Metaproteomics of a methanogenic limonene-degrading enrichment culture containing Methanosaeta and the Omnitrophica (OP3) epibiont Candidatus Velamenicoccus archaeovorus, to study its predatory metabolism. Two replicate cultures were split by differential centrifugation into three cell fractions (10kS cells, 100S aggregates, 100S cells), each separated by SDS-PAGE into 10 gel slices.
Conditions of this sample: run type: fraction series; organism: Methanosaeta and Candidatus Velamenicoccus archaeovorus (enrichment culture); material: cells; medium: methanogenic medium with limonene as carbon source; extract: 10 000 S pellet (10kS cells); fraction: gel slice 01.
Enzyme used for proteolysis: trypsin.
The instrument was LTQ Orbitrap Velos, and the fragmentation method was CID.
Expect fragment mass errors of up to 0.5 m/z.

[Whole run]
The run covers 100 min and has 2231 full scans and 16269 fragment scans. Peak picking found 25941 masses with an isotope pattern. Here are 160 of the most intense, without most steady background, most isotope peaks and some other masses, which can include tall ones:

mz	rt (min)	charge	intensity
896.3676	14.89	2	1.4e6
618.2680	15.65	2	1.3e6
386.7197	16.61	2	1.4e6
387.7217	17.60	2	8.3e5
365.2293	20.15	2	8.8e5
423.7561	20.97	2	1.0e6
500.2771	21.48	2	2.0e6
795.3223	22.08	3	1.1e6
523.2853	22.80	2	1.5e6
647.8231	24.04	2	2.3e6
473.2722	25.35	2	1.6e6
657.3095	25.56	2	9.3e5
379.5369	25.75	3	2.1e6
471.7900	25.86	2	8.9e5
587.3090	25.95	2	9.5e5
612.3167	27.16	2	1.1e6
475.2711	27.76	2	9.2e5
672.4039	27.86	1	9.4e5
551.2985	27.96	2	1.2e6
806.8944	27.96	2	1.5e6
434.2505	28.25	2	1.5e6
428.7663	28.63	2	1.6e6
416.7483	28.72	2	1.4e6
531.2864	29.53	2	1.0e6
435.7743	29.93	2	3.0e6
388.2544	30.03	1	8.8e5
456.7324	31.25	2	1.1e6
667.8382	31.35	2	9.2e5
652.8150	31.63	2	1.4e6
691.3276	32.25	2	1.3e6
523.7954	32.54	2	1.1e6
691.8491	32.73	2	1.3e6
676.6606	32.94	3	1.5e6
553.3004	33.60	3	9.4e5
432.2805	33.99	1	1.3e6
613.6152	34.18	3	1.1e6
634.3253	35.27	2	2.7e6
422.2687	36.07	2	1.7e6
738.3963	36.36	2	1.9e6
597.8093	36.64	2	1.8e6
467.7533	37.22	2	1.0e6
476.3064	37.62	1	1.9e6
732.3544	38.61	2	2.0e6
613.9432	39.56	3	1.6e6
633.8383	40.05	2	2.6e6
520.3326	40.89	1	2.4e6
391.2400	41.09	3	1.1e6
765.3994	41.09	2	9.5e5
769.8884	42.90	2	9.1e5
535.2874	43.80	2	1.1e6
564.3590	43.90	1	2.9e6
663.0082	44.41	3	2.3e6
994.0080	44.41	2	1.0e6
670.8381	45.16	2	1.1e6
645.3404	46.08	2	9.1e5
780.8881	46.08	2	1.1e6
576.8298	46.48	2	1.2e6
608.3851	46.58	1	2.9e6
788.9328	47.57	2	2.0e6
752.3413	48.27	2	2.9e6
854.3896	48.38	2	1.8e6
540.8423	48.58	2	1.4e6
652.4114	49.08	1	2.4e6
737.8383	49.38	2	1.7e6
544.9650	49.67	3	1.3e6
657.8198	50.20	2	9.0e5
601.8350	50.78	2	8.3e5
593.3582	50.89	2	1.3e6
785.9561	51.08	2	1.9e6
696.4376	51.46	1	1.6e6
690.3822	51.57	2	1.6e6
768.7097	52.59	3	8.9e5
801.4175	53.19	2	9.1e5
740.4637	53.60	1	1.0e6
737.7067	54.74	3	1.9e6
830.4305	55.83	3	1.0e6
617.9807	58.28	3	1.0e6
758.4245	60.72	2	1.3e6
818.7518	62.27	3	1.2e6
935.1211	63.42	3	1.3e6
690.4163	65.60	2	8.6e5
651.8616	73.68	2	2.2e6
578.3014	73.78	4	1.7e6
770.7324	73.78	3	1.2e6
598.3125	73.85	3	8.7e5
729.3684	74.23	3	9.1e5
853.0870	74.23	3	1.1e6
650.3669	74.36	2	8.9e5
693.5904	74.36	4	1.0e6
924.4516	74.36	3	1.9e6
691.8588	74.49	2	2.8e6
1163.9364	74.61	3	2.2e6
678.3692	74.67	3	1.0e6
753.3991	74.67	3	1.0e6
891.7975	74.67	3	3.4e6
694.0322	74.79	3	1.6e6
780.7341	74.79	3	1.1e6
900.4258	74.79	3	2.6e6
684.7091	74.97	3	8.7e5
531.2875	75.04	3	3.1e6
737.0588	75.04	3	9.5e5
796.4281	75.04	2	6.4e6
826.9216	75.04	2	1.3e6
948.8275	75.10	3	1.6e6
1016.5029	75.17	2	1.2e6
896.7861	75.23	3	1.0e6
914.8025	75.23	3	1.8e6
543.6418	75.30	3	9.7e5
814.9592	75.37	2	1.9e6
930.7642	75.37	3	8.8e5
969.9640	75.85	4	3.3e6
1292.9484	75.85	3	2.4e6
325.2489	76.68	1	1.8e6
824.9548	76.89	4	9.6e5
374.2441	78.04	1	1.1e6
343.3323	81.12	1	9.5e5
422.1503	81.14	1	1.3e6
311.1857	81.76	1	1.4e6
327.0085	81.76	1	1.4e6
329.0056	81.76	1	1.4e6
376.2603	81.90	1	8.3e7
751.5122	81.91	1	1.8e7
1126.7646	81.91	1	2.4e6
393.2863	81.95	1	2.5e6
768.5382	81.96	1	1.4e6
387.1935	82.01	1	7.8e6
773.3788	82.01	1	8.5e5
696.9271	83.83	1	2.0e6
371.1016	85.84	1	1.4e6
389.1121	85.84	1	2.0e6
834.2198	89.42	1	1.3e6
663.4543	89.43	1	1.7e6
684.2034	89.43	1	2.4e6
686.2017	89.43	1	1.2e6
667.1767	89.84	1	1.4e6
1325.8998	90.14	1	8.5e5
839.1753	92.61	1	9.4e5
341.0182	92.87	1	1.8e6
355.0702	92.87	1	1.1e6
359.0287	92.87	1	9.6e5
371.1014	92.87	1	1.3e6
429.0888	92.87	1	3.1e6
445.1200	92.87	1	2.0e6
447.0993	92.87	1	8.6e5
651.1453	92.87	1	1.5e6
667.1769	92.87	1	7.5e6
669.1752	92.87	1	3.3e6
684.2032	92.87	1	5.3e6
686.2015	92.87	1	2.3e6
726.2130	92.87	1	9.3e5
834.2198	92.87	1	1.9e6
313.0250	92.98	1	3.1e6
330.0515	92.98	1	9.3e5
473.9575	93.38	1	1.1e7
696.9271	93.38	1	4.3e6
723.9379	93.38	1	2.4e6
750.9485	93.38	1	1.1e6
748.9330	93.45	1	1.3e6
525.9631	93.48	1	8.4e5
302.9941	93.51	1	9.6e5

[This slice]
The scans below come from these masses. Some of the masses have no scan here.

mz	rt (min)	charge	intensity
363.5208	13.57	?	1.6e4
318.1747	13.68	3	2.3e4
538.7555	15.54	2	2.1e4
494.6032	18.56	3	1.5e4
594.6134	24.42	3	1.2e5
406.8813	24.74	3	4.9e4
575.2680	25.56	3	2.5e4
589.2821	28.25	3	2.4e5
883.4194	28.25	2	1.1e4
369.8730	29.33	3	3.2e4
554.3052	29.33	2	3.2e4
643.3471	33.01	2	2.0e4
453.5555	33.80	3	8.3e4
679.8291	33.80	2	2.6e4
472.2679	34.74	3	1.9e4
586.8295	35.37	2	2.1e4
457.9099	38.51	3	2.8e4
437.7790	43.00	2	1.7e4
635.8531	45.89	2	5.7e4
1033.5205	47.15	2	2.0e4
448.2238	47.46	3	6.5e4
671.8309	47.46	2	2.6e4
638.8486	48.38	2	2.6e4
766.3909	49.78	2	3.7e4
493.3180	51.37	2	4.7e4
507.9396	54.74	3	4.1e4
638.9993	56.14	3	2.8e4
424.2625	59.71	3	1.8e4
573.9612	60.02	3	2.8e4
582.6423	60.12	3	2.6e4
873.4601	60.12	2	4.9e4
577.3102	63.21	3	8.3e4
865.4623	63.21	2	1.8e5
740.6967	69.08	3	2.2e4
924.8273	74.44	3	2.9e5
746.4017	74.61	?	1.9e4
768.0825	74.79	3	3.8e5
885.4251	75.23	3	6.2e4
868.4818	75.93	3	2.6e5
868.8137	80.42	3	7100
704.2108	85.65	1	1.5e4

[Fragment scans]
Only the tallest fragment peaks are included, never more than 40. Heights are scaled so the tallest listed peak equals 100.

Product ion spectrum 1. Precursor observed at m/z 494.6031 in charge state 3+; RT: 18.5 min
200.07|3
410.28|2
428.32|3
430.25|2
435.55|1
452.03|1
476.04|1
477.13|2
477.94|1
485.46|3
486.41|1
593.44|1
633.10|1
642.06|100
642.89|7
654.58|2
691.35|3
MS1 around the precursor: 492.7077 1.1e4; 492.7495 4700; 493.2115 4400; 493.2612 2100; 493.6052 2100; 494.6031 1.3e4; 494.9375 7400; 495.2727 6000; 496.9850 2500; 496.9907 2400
Annotated peaks: 200.07 -> b_2, 642.06 -> y_11++
Interpretation: AKPEGEIEKPIDR
Confidence: 0.90

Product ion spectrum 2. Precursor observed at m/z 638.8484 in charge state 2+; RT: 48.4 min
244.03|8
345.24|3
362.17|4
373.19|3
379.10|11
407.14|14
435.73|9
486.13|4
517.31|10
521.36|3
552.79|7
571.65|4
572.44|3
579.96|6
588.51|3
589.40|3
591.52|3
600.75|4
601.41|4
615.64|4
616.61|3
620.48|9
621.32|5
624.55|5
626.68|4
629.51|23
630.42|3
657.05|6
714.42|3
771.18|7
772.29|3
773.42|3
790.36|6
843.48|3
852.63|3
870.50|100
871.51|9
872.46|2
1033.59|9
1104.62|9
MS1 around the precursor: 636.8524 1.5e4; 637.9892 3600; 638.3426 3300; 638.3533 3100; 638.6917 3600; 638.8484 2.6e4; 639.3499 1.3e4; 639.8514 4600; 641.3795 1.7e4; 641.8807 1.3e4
Annotated peaks: 244.03 -> b_3, 345.24 -> y_3, 379.10 -> a_4, 407.14 -> b_4, 435.73 -> y_8++, 486.13 -> b_5-H2O, 517.31 -> y_9++, 552.79 -> y_10++, 588.51 -> y_11++, 629.51 -> parent-H2O++, 852.63 -> y_8-H2O, 870.50 -> y_8, 871.51 -> y_8 isotope, 1033.59 -> y_9, 1104.62 -> y_10
Interpretation: TAAYPTDVIGLR
Confidence: 0.99

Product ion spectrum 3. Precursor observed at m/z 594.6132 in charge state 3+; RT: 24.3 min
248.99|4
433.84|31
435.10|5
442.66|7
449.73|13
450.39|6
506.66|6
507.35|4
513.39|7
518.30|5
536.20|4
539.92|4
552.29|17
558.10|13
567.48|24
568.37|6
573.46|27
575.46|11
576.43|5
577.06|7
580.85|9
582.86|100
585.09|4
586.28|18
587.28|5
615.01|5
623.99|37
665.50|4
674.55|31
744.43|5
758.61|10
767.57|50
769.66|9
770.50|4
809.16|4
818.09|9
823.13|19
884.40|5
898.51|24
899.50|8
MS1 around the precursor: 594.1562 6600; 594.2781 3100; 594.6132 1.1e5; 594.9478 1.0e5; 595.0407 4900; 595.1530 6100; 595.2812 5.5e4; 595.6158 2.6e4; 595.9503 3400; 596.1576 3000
Annotated peaks: 248.99 -> b_2, 435.10 -> b_3, 442.66 -> b_7++, 449.73 -> y_10++, 518.30 -> b_4-H2O, 536.20 -> b_4, 575.46 -> y_12++, 586.28 -> y_6, 587.28 -> y_6 isotope, 623.99 -> y_13++, 674.55 -> y_14++, 744.43 -> y_8, 758.61 -> y_15-H2O++, 767.57 -> y_15++, 818.09 -> y_16++, 884.40 -> b_7, 898.51 -> y_10, 899.50 -> y_10 isotope
Interpretation: M[Oxidation]TWTPHNPGGTPPTSGK
Confidence: 0.99

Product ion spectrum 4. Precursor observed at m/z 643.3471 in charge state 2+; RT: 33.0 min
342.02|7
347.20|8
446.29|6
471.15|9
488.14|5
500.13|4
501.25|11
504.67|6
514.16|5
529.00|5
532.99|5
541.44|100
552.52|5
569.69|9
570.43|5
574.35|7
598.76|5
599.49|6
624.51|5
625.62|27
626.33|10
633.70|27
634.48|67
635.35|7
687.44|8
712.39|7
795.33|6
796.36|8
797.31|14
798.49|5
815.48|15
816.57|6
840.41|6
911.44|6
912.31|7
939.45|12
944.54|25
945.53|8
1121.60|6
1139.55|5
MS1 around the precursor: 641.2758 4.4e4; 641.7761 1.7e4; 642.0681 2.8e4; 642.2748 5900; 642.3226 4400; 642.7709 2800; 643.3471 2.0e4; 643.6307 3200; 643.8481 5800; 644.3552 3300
Annotated peaks: 342.02 -> b_3, 347.20 -> y_3, 446.29 -> y_4, 471.15 -> b_4, 541.44 -> y_9++, 569.69 -> y_10++, 574.35 -> y_5, 634.48 -> parent-H2O++, 687.44 -> y_6, 712.39 -> b_6, 815.48 -> y_7, 816.57 -> y_7 isotope, 840.41 -> b_7, 911.44 -> a_8, 939.45 -> b_8, 944.54 -> y_8, 945.53 -> y_8 isotope, 1139.55 -> b_10
Interpretation: FGHEQLQVSIK
Confidence: 0.99

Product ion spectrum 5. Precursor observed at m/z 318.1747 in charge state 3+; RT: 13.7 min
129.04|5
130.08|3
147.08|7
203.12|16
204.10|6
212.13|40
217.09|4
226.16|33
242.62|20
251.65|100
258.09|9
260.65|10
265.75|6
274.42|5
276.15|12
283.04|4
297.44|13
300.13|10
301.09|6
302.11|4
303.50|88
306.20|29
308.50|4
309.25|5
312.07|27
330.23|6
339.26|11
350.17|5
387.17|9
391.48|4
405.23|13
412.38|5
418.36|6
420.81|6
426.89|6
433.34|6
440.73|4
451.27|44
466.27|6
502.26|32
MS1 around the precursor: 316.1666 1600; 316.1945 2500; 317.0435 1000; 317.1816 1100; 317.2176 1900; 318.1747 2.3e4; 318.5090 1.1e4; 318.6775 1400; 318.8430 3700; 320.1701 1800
Annotated peaks: no ion series assigned
Interpretation: none found

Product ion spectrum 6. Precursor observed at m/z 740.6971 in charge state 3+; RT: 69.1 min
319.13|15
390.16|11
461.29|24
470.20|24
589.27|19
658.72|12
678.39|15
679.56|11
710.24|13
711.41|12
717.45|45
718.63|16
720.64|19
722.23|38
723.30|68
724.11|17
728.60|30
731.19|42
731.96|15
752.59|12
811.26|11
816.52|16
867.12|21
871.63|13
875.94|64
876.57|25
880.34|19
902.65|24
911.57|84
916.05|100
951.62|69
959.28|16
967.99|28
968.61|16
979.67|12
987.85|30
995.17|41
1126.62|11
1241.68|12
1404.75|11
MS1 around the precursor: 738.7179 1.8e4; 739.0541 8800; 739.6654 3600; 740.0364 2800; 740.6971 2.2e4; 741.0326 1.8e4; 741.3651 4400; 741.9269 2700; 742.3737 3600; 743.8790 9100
Annotated peaks: 319.13 -> y_3, 390.16 -> y_4, 461.29 -> y_5, 470.20 -> b_5, 589.27 -> y_6, 717.45 -> y_7, 718.63 -> y_7 isotope, 752.59 -> b_14++, 811.26 -> b_8, 816.52 -> y_8 or b_15++, 867.12 -> y_16-H2O++, 871.63 -> b_16-H2O++, 875.94 -> y_16++, 880.34 -> b_16++, 902.65 -> y_17-H2O++, 911.57 -> y_17++, 916.05 -> b_17++, 951.62 -> b_18++, 967.99 -> y_18++, 979.67 -> y_9, 995.17 -> b_19++, 1126.62 -> b_11, 1241.68 -> b_12, 1404.75 -> b_13
Interpretation: N[Deamidated]GIIAPDETTLDYVQQAASGR
Confidence: 0.95

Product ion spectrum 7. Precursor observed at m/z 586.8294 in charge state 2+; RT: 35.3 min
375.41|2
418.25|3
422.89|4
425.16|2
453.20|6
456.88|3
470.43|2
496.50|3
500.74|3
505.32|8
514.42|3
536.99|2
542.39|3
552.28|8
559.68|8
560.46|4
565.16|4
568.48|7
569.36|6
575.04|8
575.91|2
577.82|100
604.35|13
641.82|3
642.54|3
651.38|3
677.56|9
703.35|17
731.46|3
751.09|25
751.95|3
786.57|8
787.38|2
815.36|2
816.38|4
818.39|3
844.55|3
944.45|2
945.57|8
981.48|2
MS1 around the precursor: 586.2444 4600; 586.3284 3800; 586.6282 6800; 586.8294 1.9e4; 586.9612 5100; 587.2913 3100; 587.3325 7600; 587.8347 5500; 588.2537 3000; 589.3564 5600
Annotated peaks: 418.25 -> y_4, 453.20 -> b_4-NH3, 470.43 -> b_4, 505.32 -> y_5, 552.28 -> b_5-NH3, 569.36 -> b_5, 577.82 -> parent-H2O++, 604.35 -> y_6, 651.38 -> b_6-NH3, 703.35 -> y_7, 945.57 -> y_9
Interpretation: QVEIVVSGVDK
Confidence: 0.99

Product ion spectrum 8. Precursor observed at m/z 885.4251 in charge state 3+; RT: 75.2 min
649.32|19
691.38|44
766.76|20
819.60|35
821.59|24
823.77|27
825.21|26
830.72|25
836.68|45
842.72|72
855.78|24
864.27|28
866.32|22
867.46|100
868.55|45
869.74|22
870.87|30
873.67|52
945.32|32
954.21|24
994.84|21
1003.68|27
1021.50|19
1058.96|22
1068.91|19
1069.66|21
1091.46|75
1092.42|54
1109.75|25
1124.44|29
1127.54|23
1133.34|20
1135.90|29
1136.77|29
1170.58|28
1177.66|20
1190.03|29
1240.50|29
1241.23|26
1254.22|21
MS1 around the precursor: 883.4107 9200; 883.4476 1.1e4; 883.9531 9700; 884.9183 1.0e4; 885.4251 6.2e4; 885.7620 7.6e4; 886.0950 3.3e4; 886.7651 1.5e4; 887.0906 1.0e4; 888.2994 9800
Annotated peaks: 649.32 -> y_5, 819.60 -> y_7, 954.21 -> b_19++, 1003.68 -> b_20++, 1068.91 -> b_21++, 1190.03 -> b_23++, 1240.50 -> b_24++
Interpretation: DGESTSMENLLSLTAGQTAVMEITR
Confidence: 0.60

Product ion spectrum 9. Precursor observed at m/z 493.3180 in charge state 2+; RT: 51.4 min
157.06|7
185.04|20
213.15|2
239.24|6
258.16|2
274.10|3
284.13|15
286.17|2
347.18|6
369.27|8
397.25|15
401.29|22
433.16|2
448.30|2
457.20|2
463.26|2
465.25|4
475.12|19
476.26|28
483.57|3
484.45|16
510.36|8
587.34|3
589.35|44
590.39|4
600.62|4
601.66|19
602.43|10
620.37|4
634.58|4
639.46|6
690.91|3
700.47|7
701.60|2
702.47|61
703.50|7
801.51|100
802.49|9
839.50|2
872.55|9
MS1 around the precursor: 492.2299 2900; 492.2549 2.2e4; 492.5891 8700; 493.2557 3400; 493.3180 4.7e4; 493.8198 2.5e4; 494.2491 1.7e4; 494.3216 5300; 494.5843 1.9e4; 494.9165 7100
Annotated peaks: 157.06 -> a_2, 185.04 -> b_2, 284.13 -> b_3, 347.18 -> y_3, 369.27 -> a_4, 397.25 -> b_4, 401.29 -> y_7++, 476.26 -> y_4, 484.45 -> parent-H2O++, 510.36 -> b_5, 589.35 -> y_5, 590.39 -> y_5 isotope, 639.46 -> b_6, 702.47 -> y_6, 703.50 -> y_6 isotope, 801.51 -> y_7, 802.49 -> y_7 isotope, 839.50 -> b_8, 872.55 -> y_8
Interpretation: LAVILESLK
Confidence: 0.99

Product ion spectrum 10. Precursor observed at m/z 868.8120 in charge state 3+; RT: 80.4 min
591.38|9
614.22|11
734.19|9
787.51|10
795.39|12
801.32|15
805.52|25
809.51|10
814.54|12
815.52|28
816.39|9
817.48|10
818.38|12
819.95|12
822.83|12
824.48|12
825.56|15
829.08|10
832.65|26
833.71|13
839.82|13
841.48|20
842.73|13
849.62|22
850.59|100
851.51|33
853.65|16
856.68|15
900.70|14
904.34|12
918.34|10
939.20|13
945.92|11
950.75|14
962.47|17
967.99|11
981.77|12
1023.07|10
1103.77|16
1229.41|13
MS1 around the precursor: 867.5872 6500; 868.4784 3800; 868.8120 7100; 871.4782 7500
Annotated peaks: 591.38 -> y_5, 787.51 -> y_7-H2O, 805.52 -> y_7, 918.34 -> y_8, 950.75 -> b_20++, 967.99 -> y_19++, 1103.77 -> y_10, 1229.41 -> b_25++
Interpretation: ALLGNTVLLGAYAAATGQLTLDDLTK selected as M+1
Confidence: 0.30
Alternatives: ALLGN[Deamidated]TVLLGAYAAATGQLTLDDLTK, probability 0.25

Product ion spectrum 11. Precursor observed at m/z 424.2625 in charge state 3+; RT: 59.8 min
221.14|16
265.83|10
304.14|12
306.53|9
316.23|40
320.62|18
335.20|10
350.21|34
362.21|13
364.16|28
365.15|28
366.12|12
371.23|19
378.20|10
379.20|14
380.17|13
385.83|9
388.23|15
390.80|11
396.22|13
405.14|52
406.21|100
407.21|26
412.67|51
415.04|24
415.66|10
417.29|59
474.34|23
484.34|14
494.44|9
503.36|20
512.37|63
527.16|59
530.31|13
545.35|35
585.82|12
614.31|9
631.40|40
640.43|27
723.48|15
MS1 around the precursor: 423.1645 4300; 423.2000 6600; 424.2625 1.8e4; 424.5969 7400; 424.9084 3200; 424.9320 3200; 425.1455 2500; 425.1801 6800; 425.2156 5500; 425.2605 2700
Annotated peaks: 265.83 -> y_4++, 304.14 -> y_2, 316.23 -> y_5++, 320.62 -> b_6++, 371.23 -> b_7++, 396.22 -> b_4-H2O, 417.29 -> y_3, 484.34 -> b_9++, 527.16 -> b_5, 530.31 -> y_4, 631.40 -> y_5, 640.43 -> b_6
Interpretation: KAVDLITLIER
Confidence: 0.99

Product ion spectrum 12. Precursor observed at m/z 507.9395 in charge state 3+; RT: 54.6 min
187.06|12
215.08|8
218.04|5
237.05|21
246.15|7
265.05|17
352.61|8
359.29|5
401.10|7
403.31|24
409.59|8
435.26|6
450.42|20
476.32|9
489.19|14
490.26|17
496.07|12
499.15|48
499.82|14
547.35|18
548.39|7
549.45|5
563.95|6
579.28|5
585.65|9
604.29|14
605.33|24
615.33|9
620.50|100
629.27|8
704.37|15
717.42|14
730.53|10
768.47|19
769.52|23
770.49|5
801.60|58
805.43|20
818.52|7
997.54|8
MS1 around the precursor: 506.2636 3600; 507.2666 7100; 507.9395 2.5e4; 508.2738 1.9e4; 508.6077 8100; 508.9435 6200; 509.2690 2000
Annotated peaks: 237.05 -> a_2, 265.05 -> b_2, 352.61 -> y_6++, 359.29 -> b_6++, 403.31 -> y_7++, 409.59 -> b_7++, 450.42 -> b_8-H2O++, 476.32 -> y_4, 489.19 -> b_4-H2O, 563.95 -> y_10-H2O++, 604.29 -> b_5, 605.33 -> y_5, 620.50 -> y_11-H2O++, 629.27 -> y_11++, 704.37 -> y_6, 717.42 -> b_6, 805.43 -> y_7, 818.52 -> b_7, 997.54 -> y_9-H2O
Interpretation: TYIEPLTVESLEK
Confidence: 0.99

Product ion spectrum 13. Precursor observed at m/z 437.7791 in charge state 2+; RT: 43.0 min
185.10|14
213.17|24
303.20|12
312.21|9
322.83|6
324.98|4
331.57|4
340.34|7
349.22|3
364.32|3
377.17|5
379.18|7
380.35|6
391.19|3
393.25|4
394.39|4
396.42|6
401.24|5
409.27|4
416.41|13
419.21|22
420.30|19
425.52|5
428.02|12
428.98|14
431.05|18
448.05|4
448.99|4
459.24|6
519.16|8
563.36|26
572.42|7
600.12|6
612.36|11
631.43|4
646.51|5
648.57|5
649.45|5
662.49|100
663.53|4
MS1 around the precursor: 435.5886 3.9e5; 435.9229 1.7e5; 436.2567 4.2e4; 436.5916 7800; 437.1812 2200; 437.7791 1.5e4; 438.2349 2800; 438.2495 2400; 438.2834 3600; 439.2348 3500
Annotated peaks: 185.10 -> a_2, 213.17 -> b_2, 303.20 -> y_3, 312.21 -> b_3, 416.41 -> y_4, 428.98 -> parent-H2O++, 459.24 -> b_4, 563.36 -> y_5, 572.42 -> b_5, 662.49 -> y_6, 663.53 -> y_6 isotope
Interpretation: IVVFIGAR
Confidence: 0.99

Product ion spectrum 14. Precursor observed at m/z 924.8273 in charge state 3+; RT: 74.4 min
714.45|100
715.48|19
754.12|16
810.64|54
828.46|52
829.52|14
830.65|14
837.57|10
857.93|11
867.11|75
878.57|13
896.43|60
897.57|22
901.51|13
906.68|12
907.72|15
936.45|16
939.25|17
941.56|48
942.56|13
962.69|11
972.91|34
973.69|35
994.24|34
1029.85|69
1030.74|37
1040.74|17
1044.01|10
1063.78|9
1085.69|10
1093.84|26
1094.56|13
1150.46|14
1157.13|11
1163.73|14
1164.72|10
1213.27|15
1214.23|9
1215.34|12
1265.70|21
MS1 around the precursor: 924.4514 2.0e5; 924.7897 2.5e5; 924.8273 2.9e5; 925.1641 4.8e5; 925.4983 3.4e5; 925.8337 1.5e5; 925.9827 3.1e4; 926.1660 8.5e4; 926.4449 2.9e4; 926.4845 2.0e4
Annotated peaks: 714.45 -> y_7, 715.48 -> y_7 isotope, 754.12 -> b_15++, 810.64 -> b_16++, 828.46 -> y_8, 829.52 -> y_8 isotope, 867.11 -> b_17++, 878.57 -> b_9-H2O, 896.43 -> b_9, 897.57 -> b_9 isotope, 907.72 -> b_18-H2O++, 939.25 -> y_18++, 941.56 -> y_9, 942.56 -> y_9 isotope, 972.91 -> b_19++, 1029.85 -> b_20++, 1040.74 -> y_10, 1044.01 -> y_20++
Interpretation: VALTEGDPLPPDATELLVINPGSLNAR
Confidence: 0.60

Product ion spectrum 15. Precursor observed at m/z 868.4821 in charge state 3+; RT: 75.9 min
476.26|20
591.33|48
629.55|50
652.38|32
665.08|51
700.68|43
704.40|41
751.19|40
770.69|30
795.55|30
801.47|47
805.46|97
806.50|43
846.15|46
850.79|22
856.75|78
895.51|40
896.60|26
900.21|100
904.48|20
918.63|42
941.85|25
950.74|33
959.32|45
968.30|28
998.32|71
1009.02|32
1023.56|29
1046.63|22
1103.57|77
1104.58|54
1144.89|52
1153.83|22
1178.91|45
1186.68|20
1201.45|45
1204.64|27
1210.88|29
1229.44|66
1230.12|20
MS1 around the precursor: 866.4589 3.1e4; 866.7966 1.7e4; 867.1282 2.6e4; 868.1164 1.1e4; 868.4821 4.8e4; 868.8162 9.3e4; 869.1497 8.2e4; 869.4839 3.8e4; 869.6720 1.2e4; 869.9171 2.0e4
Annotated peaks: 476.26 -> y_4, 591.33 -> y_5, 629.55 -> b_13++, 652.38 -> b_7-NH3, 665.08 -> b_14++, 700.68 -> b_15++, 704.40 -> y_6, 751.19 -> b_16++, 770.69 -> b_17-H2O++, 805.46 -> y_7, 806.50 -> y_7 isotope, 895.51 -> b_9, 896.60 -> b_9 isotope, 900.21 -> b_19++, 918.63 -> y_8, 941.85 -> b_20-H2O++, 950.74 -> b_20++, 968.30 -> y_19++, 998.32 -> b_21-H2O++, 1023.56 -> b_11, 1046.63 -> y_9, 1103.57 -> y_10, 1104.58 -> y_10 isotope, 1153.83 -> y_23++, 1178.91 -> b_24++, 1186.68 -> b_12, 1204.64 -> y_11, 1229.44 -> b_25++
Interpretation: ALLGNTVLLGAYAAATGQLTLDDLTK
Confidence: 0.99

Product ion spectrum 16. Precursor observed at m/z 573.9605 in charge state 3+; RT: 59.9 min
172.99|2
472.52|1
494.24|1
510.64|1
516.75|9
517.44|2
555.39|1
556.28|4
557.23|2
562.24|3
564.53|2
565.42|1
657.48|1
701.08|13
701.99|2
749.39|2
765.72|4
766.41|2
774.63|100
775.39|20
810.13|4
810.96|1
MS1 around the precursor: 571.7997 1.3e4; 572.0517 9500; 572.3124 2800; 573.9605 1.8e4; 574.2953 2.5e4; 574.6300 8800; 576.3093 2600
Annotated peaks: 516.75 -> y_13+++, 701.08 -> y_12++, 749.39 -> y_6, 774.63 -> y_13++, 810.13 -> y_14++
Interpretation: TAFGQHDTLDNLLFK
Confidence: 0.90

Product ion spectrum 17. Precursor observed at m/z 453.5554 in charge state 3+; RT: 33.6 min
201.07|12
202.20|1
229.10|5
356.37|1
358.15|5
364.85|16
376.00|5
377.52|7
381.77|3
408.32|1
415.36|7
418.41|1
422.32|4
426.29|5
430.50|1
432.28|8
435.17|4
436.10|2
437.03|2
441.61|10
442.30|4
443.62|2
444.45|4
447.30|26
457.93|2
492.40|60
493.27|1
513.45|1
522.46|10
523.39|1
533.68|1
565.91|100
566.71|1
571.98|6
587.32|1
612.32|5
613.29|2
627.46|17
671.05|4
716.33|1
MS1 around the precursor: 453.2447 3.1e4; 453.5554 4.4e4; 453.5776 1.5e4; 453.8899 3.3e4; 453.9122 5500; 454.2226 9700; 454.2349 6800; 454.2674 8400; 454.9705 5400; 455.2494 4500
Annotated peaks: 201.07 -> a_2, 229.10 -> b_2, 358.15 -> b_3-H2O, 376.00 -> b_3, 415.36 -> y_10+++, 432.28 -> y_3-H2O, 447.30 -> b_4, 492.40 -> y_8++, 565.91 -> y_9++
Interpretation: DLM[Oxidation]APVEHQFR
Confidence: 0.99

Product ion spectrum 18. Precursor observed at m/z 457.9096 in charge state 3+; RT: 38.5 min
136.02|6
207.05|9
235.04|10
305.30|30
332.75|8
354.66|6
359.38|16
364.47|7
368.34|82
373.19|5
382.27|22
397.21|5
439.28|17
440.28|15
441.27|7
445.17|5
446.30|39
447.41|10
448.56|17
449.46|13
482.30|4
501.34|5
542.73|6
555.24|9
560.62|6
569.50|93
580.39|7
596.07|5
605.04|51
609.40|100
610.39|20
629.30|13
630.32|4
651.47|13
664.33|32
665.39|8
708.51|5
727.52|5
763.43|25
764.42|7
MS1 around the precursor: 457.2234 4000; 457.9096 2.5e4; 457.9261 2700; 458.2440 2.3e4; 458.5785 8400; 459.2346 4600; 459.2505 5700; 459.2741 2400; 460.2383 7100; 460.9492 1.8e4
Annotated peaks: 207.05 -> a_2, 235.04 -> b_2, 305.30 -> y_5++, 332.75 -> b_6++, 354.66 -> y_6++, 359.38 -> y_3, 373.19 -> b_7-H2O++, 382.27 -> b_7++, 446.30 -> y_4, 447.41 -> y_4 isotope, 569.50 -> y_10++, 605.04 -> y_11++, 609.40 -> y_5, 610.39 -> y_5 isotope, 664.33 -> b_6, 665.39 -> b_6 isotope, 708.51 -> y_6, 763.43 -> b_7, 764.42 -> b_7 isotope
Interpretation: YADKDAVYSLVK
Confidence: 0.99

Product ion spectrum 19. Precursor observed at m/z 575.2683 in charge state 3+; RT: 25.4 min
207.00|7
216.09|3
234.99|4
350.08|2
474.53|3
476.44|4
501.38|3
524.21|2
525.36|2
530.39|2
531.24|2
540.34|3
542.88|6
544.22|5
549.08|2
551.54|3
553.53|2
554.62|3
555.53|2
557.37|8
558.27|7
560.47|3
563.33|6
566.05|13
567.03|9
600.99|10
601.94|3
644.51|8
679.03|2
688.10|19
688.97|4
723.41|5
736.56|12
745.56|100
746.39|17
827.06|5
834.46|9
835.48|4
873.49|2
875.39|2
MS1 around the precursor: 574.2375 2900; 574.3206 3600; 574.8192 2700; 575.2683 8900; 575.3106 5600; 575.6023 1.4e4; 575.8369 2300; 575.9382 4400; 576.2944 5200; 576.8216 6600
Annotated peaks: 216.09 -> y_2-H2O, 234.99 -> b_2, 350.08 -> b_3, 501.38 -> b_9++, 524.21 -> b_5, 600.99 -> y_11++, 644.51 -> y_12++, 688.10 -> y_13++, 723.41 -> y_7, 736.56 -> y_14-H2O++, 745.56 -> y_14++, 827.06 -> y_15++
Interpretation: AYDSSGYRTPAYTGSK
Confidence: 0.99

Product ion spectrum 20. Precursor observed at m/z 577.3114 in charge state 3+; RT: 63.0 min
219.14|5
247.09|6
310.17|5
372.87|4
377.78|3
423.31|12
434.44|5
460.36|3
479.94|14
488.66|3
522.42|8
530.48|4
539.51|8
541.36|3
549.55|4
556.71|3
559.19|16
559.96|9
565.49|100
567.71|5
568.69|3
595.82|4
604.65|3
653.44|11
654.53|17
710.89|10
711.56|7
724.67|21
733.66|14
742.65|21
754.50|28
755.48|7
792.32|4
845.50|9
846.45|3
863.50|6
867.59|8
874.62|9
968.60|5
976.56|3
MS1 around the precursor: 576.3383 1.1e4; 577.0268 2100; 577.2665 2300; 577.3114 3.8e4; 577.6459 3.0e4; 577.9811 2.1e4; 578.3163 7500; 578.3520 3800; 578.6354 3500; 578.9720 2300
Annotated peaks: 219.14 -> a_2, 247.09 -> b_2, 310.17 -> y_2, 372.87 -> b_8-H2O++, 377.78 -> y_6++, 423.31 -> y_3, 434.44 -> y_7++, 460.36 -> b_5, 479.94 -> b_10-H2O++, 522.42 -> y_4, 530.48 -> b_11-H2O++, 539.51 -> b_11++, 595.82 -> b_12-H2O++, 653.44 -> y_5, 654.53 -> b_13++, 710.89 -> b_14++, 733.66 -> y_14-H2O++, 742.65 -> y_14++, 754.50 -> y_6, 755.48 -> y_6 isotope, 845.50 -> b_9-H2O, 863.50 -> b_9, 867.59 -> y_7, 968.60 -> y_8, 976.56 -> b_10
Interpretation: FVGGVNTSTITMVLYK
Confidence: 0.99

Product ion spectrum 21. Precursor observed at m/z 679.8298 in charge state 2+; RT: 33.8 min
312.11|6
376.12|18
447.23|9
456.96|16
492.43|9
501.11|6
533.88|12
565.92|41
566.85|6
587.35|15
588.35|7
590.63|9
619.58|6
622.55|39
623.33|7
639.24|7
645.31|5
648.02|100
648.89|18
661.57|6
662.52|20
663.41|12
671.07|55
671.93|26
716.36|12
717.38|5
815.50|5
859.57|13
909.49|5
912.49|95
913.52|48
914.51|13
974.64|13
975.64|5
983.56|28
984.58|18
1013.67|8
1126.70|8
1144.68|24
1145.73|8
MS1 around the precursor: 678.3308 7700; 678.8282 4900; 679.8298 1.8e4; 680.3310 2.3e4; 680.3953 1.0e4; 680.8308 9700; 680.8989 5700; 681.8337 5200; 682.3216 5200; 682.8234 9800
The same neutral mass as scan 17, at another charge and at about the same time. Shared peaks include that scan's b_3, b_4, y_8++ and y_9++.
Annotated peaks: 376.12 -> b_3, 447.23 -> b_4, 456.96 -> y_7++, 492.43 -> y_8++, 565.92 -> y_9++, 587.35 -> y_4, 588.35 -> y_4 isotope, 622.55 -> y_10++, 671.07 -> parent-H2O++, 716.36 -> y_5, 717.38 -> y_5 isotope, 815.50 -> y_6, 909.49 -> b_8, 912.49 -> y_7, 913.52 -> y_7 isotope, 983.56 -> y_8, 984.58 -> y_8 isotope
Interpretation: DLM[Oxidation]APVEHQFR
Confidence: 0.99

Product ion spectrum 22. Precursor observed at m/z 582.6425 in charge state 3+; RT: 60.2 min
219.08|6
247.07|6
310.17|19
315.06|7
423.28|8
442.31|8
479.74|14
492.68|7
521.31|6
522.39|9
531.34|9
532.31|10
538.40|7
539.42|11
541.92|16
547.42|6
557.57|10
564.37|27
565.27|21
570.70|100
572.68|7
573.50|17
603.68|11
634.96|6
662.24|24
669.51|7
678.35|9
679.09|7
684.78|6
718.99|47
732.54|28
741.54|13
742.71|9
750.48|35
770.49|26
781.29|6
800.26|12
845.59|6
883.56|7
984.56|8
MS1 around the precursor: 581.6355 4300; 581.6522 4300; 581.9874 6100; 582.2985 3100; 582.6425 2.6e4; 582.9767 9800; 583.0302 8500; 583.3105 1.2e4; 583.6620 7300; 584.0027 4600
Compared with scan 20, the neutral mass is about 15.99 Da heavier. Recurring here: scan 20's b_2, b_11++, y_2, y_3 and y_4. Moved by the same mass, divided by the ion's charge: that scan's b_13++ to 662.24, b_14++ to 718.99, y_5 to 669.51, y_6 to 770.49, y_7 to 883.56.
Annotated peaks: 219.08 -> a_2, 247.07 -> b_2, 310.17 -> y_2, 423.28 -> y_3, 479.74 -> b_10-H2O++, 492.68 -> y_8++, 522.39 -> y_4, 539.42 -> b_11++, 634.96 -> y_11-H2O++, 662.24 -> b_13++, 669.51 -> y_5, 718.99 -> b_14++, 741.54 -> y_14-H2O++, 750.48 -> y_14++, 770.49 -> y_6, 800.26 -> y_15++ or b_15++, 883.56 -> y_7, 984.56 -> y_8
Interpretation: FVGGVNTSTITM[Oxidation]VLYK
Confidence: 0.99

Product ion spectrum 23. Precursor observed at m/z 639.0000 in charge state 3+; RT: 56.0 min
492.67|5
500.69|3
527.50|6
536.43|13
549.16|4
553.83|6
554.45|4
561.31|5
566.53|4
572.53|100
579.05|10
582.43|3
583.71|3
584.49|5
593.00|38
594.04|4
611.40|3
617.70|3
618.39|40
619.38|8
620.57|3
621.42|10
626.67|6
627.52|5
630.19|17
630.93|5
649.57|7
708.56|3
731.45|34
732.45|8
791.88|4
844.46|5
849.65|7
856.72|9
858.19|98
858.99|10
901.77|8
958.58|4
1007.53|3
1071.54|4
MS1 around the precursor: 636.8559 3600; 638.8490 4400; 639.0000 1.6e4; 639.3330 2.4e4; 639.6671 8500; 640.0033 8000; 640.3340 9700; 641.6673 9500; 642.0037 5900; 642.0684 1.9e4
Annotated peaks: 536.43 -> b_10++ or y_10-H2O++, 561.31 -> y_5, 572.53 -> y_16+++, 593.00 -> b_11++, 618.39 -> y_6, 619.38 -> y_6 isotope, 649.57 -> b_12++, 731.45 -> y_7, 732.45 -> y_7 isotope, 844.46 -> y_8, 856.72 -> b_16++, 858.19 -> y_16++, 958.58 -> y_9, 1071.54 -> b_10
Interpretation: ISPEKAEAMNILGEVEGK
Confidence: 0.99

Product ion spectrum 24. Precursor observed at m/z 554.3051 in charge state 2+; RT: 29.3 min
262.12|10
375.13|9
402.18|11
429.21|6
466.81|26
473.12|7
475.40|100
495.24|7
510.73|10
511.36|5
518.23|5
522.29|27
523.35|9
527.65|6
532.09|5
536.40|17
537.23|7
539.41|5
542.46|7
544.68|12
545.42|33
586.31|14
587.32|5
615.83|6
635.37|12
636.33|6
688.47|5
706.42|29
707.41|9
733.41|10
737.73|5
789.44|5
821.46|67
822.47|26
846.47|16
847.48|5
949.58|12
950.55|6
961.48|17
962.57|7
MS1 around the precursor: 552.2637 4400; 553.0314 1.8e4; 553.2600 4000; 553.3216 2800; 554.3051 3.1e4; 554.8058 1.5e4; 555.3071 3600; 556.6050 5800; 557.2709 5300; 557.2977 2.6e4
Annotated peaks: 262.12 -> y_2, 375.13 -> y_3, 402.18 -> b_4, 473.12 -> b_5, 475.40 -> y_8++, 510.73 -> y_9++, 522.29 -> y_4, 523.35 -> y_4 isotope, 545.42 -> parent-H2O++, 586.31 -> b_6, 587.32 -> b_6 isotope, 635.37 -> y_5, 636.33 -> y_5 isotope, 688.47 -> y_6-H2O, 706.42 -> y_6, 707.41 -> y_6 isotope, 733.41 -> b_7, 821.46 -> y_7, 822.47 -> y_7 isotope, 846.47 -> b_8, 847.48 -> b_8 isotope, 949.58 -> y_8, 950.55 -> y_8 isotope, 961.48 -> b_9, 962.57 -> b_9 isotope
Interpretation: SAKDAIFIDK
Confidence: 0.99

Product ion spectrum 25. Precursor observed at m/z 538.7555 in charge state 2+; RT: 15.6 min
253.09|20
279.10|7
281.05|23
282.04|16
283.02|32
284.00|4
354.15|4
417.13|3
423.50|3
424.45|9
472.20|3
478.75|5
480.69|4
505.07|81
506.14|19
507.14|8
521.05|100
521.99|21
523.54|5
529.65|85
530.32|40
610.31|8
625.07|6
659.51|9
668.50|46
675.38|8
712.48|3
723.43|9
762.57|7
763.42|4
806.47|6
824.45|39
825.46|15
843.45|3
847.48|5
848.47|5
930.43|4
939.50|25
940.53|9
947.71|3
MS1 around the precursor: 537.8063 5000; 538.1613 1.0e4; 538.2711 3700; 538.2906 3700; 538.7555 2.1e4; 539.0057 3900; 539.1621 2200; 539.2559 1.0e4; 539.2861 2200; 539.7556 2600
Annotated peaks: 253.09 -> b_2, 354.15 -> b_3, 529.65 -> parent-H2O++, 610.31 -> y_6, 712.48 -> b_7, 723.43 -> y_7, 806.47 -> y_8-H2O, 824.45 -> y_8, 825.46 -> y_8 isotope, 843.45 -> b_8, 930.43 -> b_9, 939.50 -> y_9, 940.53 -> y_9 isotope
Interpretation: HDTLSASMSK
Confidence: 0.99

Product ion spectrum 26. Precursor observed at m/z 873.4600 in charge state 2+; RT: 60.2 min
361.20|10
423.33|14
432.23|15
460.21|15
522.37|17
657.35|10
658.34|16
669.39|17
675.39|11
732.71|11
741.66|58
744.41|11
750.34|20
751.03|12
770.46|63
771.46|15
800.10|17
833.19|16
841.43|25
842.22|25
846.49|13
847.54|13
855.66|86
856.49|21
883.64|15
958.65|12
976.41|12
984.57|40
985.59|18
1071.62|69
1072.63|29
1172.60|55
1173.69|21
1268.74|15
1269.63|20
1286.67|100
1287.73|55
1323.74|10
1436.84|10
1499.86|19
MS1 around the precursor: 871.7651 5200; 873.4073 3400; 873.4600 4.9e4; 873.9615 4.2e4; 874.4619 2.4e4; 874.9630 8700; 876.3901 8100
Same neutral mass as scan 22, at another charge and at about the same time. The peaks in common include scan 22's y_3, y_4, y_5, y_6, y_7, y_8 and y_14++.
Annotated peaks: 361.20 -> b_4, 423.33 -> y_3, 432.23 -> a_5, 460.21 -> b_5, 522.37 -> y_4, 657.35 -> b_7-H2O, 658.34 -> b_7-NH3, 669.39 -> y_5, 675.39 -> b_7, 741.66 -> y_14-H2O++, 744.41 -> b_8-H2O, 750.34 -> y_14++, 770.46 -> y_6, 771.46 -> y_6 isotope, 800.10 -> y_15++, 846.49 -> b_9-NH3, 883.64 -> y_7, 976.41 -> b_10, 984.57 -> y_8, 985.59 -> y_8 isotope, 1071.62 -> y_9, 1072.63 -> y_9 isotope, 1172.60 -> y_10, 1173.69 -> y_10 isotope, 1268.74 -> y_11-H2O, 1269.63 -> y_11-NH3, 1286.67 -> y_11, 1287.73 -> y_11 isotope, 1323.74 -> b_13, 1436.84 -> b_14, 1499.86 -> y_14
Interpretation: FVGGVNTSTITM[Oxidation]VLYK
Confidence: 0.99

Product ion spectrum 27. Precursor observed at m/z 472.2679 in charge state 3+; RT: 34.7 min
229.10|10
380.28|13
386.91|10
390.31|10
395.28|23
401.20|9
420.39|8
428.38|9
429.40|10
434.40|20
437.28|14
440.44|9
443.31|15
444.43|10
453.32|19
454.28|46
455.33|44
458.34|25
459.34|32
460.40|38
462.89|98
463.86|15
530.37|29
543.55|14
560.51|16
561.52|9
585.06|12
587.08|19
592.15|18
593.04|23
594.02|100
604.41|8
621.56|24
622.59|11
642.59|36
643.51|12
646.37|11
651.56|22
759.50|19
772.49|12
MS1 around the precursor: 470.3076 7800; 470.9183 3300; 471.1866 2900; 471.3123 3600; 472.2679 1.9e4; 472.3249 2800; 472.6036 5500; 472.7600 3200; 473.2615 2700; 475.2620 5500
Annotated peaks: 229.10 -> b_2, 386.91 -> y_7++ or b_7++, 401.20 -> b_4, 443.31 -> b_8++, 459.34 -> y_4, 530.37 -> y_5, 543.55 -> y_10++, 594.02 -> y_11++, 651.56 -> y_12++, 772.49 -> y_7 or b_7
Interpretation: LDTANKELAALQK
Confidence: 0.99

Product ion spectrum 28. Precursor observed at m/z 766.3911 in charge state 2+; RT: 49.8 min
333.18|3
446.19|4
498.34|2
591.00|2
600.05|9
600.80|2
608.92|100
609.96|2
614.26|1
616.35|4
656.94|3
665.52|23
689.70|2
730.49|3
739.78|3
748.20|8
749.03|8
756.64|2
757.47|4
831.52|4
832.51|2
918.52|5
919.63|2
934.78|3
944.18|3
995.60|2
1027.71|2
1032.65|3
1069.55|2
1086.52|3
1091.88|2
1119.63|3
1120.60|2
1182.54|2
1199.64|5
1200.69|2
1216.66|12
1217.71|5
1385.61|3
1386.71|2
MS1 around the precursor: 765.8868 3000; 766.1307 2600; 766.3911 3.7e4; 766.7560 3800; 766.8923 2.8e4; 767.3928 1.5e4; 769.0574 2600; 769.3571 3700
Annotated peaks: 333.18 -> y_2, 446.19 -> y_3, 600.05 -> y_11-H2O++, 608.92 -> y_11++, 614.26 -> b_6, 616.35 -> y_5, 665.52 -> y_12++, 730.49 -> y_6, 757.47 -> parent-H2O++, 831.52 -> y_7, 832.51 -> y_7 isotope, 918.52 -> y_8, 919.63 -> y_8 isotope, 1032.65 -> y_9, 1069.55 -> b_11-NH3, 1086.52 -> b_11, 1119.63 -> y_10, 1120.60 -> y_10 isotope, 1182.54 -> b_12-NH3, 1216.66 -> y_11, 1217.71 -> y_11 isotope, 1385.61 -> b_13, 1386.71 -> b_13 isotope
Interpretation: SDLPSNSTNGLLWK
Confidence: 0.99

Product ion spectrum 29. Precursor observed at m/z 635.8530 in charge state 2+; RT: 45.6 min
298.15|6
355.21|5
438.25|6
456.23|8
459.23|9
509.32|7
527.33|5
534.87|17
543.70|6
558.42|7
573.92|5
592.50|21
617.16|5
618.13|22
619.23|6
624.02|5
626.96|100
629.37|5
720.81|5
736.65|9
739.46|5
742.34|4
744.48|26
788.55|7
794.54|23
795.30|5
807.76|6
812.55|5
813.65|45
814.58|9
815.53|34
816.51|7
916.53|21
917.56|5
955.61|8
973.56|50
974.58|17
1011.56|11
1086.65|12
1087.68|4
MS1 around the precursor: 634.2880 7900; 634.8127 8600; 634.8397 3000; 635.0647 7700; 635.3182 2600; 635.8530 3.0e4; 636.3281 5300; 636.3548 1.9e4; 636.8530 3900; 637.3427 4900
Annotated peaks: 298.15 -> b_3, 355.21 -> b_4, 438.25 -> b_5-H2O, 456.23 -> b_5, 459.23 -> y_5, 509.32 -> b_6-H2O, 527.33 -> b_6, 534.87 -> y_12-H2O++, 558.42 -> y_6, 592.50 -> y_13++, 626.96 -> parent-H2O++, 629.37 -> y_7, 744.48 -> y_8, 794.54 -> b_9-H2O, 812.55 -> b_9, 815.53 -> y_9, 816.51 -> y_9 isotope, 916.53 -> y_10, 917.56 -> y_10 isotope, 955.61 -> y_11-H2O, 973.56 -> y_11, 974.58 -> y_11 isotope, 1086.65 -> y_12, 1087.68 -> y_12 isotope
Interpretation: SPLGTADAVAAAVK
Confidence: 0.99

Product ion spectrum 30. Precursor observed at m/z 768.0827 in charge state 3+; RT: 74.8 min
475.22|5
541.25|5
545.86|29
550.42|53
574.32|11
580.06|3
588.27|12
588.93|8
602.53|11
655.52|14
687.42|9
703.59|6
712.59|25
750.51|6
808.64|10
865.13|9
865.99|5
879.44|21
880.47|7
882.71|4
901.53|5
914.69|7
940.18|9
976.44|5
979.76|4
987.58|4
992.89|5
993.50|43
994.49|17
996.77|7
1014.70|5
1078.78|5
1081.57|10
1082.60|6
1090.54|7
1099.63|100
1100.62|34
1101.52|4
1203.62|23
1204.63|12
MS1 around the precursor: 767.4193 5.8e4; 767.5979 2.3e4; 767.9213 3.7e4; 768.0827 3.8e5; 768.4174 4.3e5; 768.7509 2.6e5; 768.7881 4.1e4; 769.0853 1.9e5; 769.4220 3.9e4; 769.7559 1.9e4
Annotated peaks: 475.22 -> y_5, 541.25 -> y_11-H2O++, 545.86 -> b_10++, 550.42 -> y_11++, 574.32 -> y_6, 602.53 -> b_11++, 655.52 -> y_13++, 687.42 -> y_7, 712.59 -> y_14++, 808.64 -> b_15++, 865.13 -> b_16++, 879.44 -> b_8, 880.47 -> b_8 isotope, 882.71 -> y_18++, 901.53 -> y_9, 914.69 -> b_17++, 940.18 -> y_19++, 976.44 -> b_9-NH3, 987.58 -> y_20-H2O++, 993.50 -> b_9, 994.49 -> b_9 isotope, 996.77 -> y_20++, 1014.70 -> b_19++, 1081.57 -> y_11-H2O, 1090.54 -> b_10, 1099.63 -> y_11, 1100.62 -> y_11 isotope, 1203.62 -> b_11, 1204.63 -> b_11 isotope
Interpretation: FYIDGGIINPLPTDVLVEAGAK
Confidence: 0.99

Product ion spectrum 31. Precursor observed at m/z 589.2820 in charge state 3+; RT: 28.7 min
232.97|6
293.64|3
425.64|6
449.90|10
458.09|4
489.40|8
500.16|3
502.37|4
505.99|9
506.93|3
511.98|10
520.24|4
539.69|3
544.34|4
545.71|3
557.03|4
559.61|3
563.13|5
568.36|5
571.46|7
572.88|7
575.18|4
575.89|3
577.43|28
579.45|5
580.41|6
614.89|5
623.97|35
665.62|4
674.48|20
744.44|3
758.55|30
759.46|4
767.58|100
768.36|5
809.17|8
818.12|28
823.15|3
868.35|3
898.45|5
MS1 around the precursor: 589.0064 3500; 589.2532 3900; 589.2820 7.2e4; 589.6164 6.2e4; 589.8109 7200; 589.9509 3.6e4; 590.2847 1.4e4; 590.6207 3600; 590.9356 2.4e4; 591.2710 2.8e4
Compared with scan 3, this peptide measures about 15.99 Da lighter. The peaks in common include that scan's y_8, y_10, y_10++, y_13++, y_14++, y_15++ and y_16++. Moved by the same mass: that scan's b_2 to 232.97, b_4 to 520.24, b_7 to 868.35.
Annotated peaks: 232.97 -> b_2, 449.90 -> y_10++, 489.40 -> y_5, 511.98 -> b_9++ or y_15+++, 520.24 -> b_4, 568.36 -> y_6-H2O, 623.97 -> y_13++, 674.48 -> y_14++, 744.44 -> y_8, 758.55 -> y_15-H2O++, 767.58 -> y_15++, 818.12 -> y_16++, 868.35 -> b_7, 898.45 -> y_10
Interpretation: MTWTPHNPGGTPPTSGK
Confidence: 0.99

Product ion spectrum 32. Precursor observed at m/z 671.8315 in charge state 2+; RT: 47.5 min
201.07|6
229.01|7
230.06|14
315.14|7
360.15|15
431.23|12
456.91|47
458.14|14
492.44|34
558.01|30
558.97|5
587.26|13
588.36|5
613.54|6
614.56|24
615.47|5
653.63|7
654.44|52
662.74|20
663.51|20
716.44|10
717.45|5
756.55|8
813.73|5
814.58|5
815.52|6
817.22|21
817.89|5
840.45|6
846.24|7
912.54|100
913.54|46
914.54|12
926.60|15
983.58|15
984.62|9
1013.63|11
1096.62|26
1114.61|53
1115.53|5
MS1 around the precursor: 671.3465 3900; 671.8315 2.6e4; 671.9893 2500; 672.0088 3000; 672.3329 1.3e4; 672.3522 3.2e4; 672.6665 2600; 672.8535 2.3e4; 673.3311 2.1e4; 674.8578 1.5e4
Compared with scan 17, this peptide measures about 16.00 Da lighter. Recurring here: that scan's y_8++. Moved by the same mass, divided by the ion's charge: scan 17's b_3 to 360.15, b_4 to 431.23, y_9++ to 558.01.
Annotated peaks: 201.07 -> a_2, 360.15 -> b_3, 431.23 -> b_4, 456.91 -> y_7++, 492.44 -> y_8++, 558.01 -> y_9++, 587.26 -> y_4, 588.36 -> y_4 isotope, 614.56 -> y_10++, 662.74 -> parent-H2O++, 716.44 -> y_5, 717.45 -> y_5 isotope, 756.55 -> b_7, 815.52 -> y_6, 912.54 -> y_7, 913.54 -> y_7 isotope, 983.58 -> y_8, 984.62 -> y_8 isotope, 1096.62 -> y_9-H2O, 1114.61 -> y_9, 1115.53 -> y_9 isotope
Interpretation: DLMAPVEHQFR
Confidence: 0.99

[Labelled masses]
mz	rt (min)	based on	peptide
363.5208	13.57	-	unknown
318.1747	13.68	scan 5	unknown
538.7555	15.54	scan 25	HDTLSASMSK
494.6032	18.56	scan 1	AKPEGEIEKPIDR
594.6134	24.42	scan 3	M[Oxidation]TWTPHNPGGTPPTSGK
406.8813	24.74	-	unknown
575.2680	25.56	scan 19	AYDSSGYRTPAYTGSK
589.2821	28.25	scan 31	MTWTPHNPGGTPPTSGK
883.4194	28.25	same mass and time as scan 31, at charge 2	MTWTPHNPGGTPPTSGK
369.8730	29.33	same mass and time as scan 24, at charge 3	SAKDAIFIDK
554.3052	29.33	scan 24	SAKDAIFIDK
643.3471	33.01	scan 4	FGHEQLQVSIK
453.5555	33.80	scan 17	DLM[Oxidation]APVEHQFR
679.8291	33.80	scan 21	DLM[Oxidation]APVEHQFR
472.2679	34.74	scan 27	LDTANKELAALQK
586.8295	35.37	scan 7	QVEIVVSGVDK
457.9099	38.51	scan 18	YADKDAVYSLVK
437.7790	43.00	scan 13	IVVFIGAR
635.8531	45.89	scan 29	SPLGTADAVAAAVK
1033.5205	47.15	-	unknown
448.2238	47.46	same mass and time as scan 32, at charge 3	DLMAPVEHQFR
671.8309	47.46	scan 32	DLMAPVEHQFR
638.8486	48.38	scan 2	TAAYPTDVIGLR
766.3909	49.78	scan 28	SDLPSNSTNGLLWK
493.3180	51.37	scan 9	LAVILESLK
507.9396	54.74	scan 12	TYIEPLTVESLEK
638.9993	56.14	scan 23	ISPEKAEAMNILGEVEGK
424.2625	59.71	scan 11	KAVDLITLIER
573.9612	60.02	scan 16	TAFGQHDTLDNLLFK
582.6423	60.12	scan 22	FVGGVNTSTITM[Oxidation]VLYK
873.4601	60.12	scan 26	FVGGVNTSTITM[Oxidation]VLYK
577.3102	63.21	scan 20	FVGGVNTSTITMVLYK
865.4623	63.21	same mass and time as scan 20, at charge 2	FVGGVNTSTITMVLYK
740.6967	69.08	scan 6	N[Deamidated]GIIAPDETTLDYVQQAASGR
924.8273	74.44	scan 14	VALTEGDPLPPDATELLVINPGSLNAR (uncertain)
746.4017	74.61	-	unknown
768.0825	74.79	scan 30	FYIDGGIINPLPTDVLVEAGAK
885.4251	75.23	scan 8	DGESTSMENLLSLTAGQTAVMEITR (uncertain)
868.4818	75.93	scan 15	ALLGNTVLLGAYAAATGQLTLDDLTK
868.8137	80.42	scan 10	ALLGNTVLLGAYAAATGQLTLDDLTK selected as M+1 (only a guess)
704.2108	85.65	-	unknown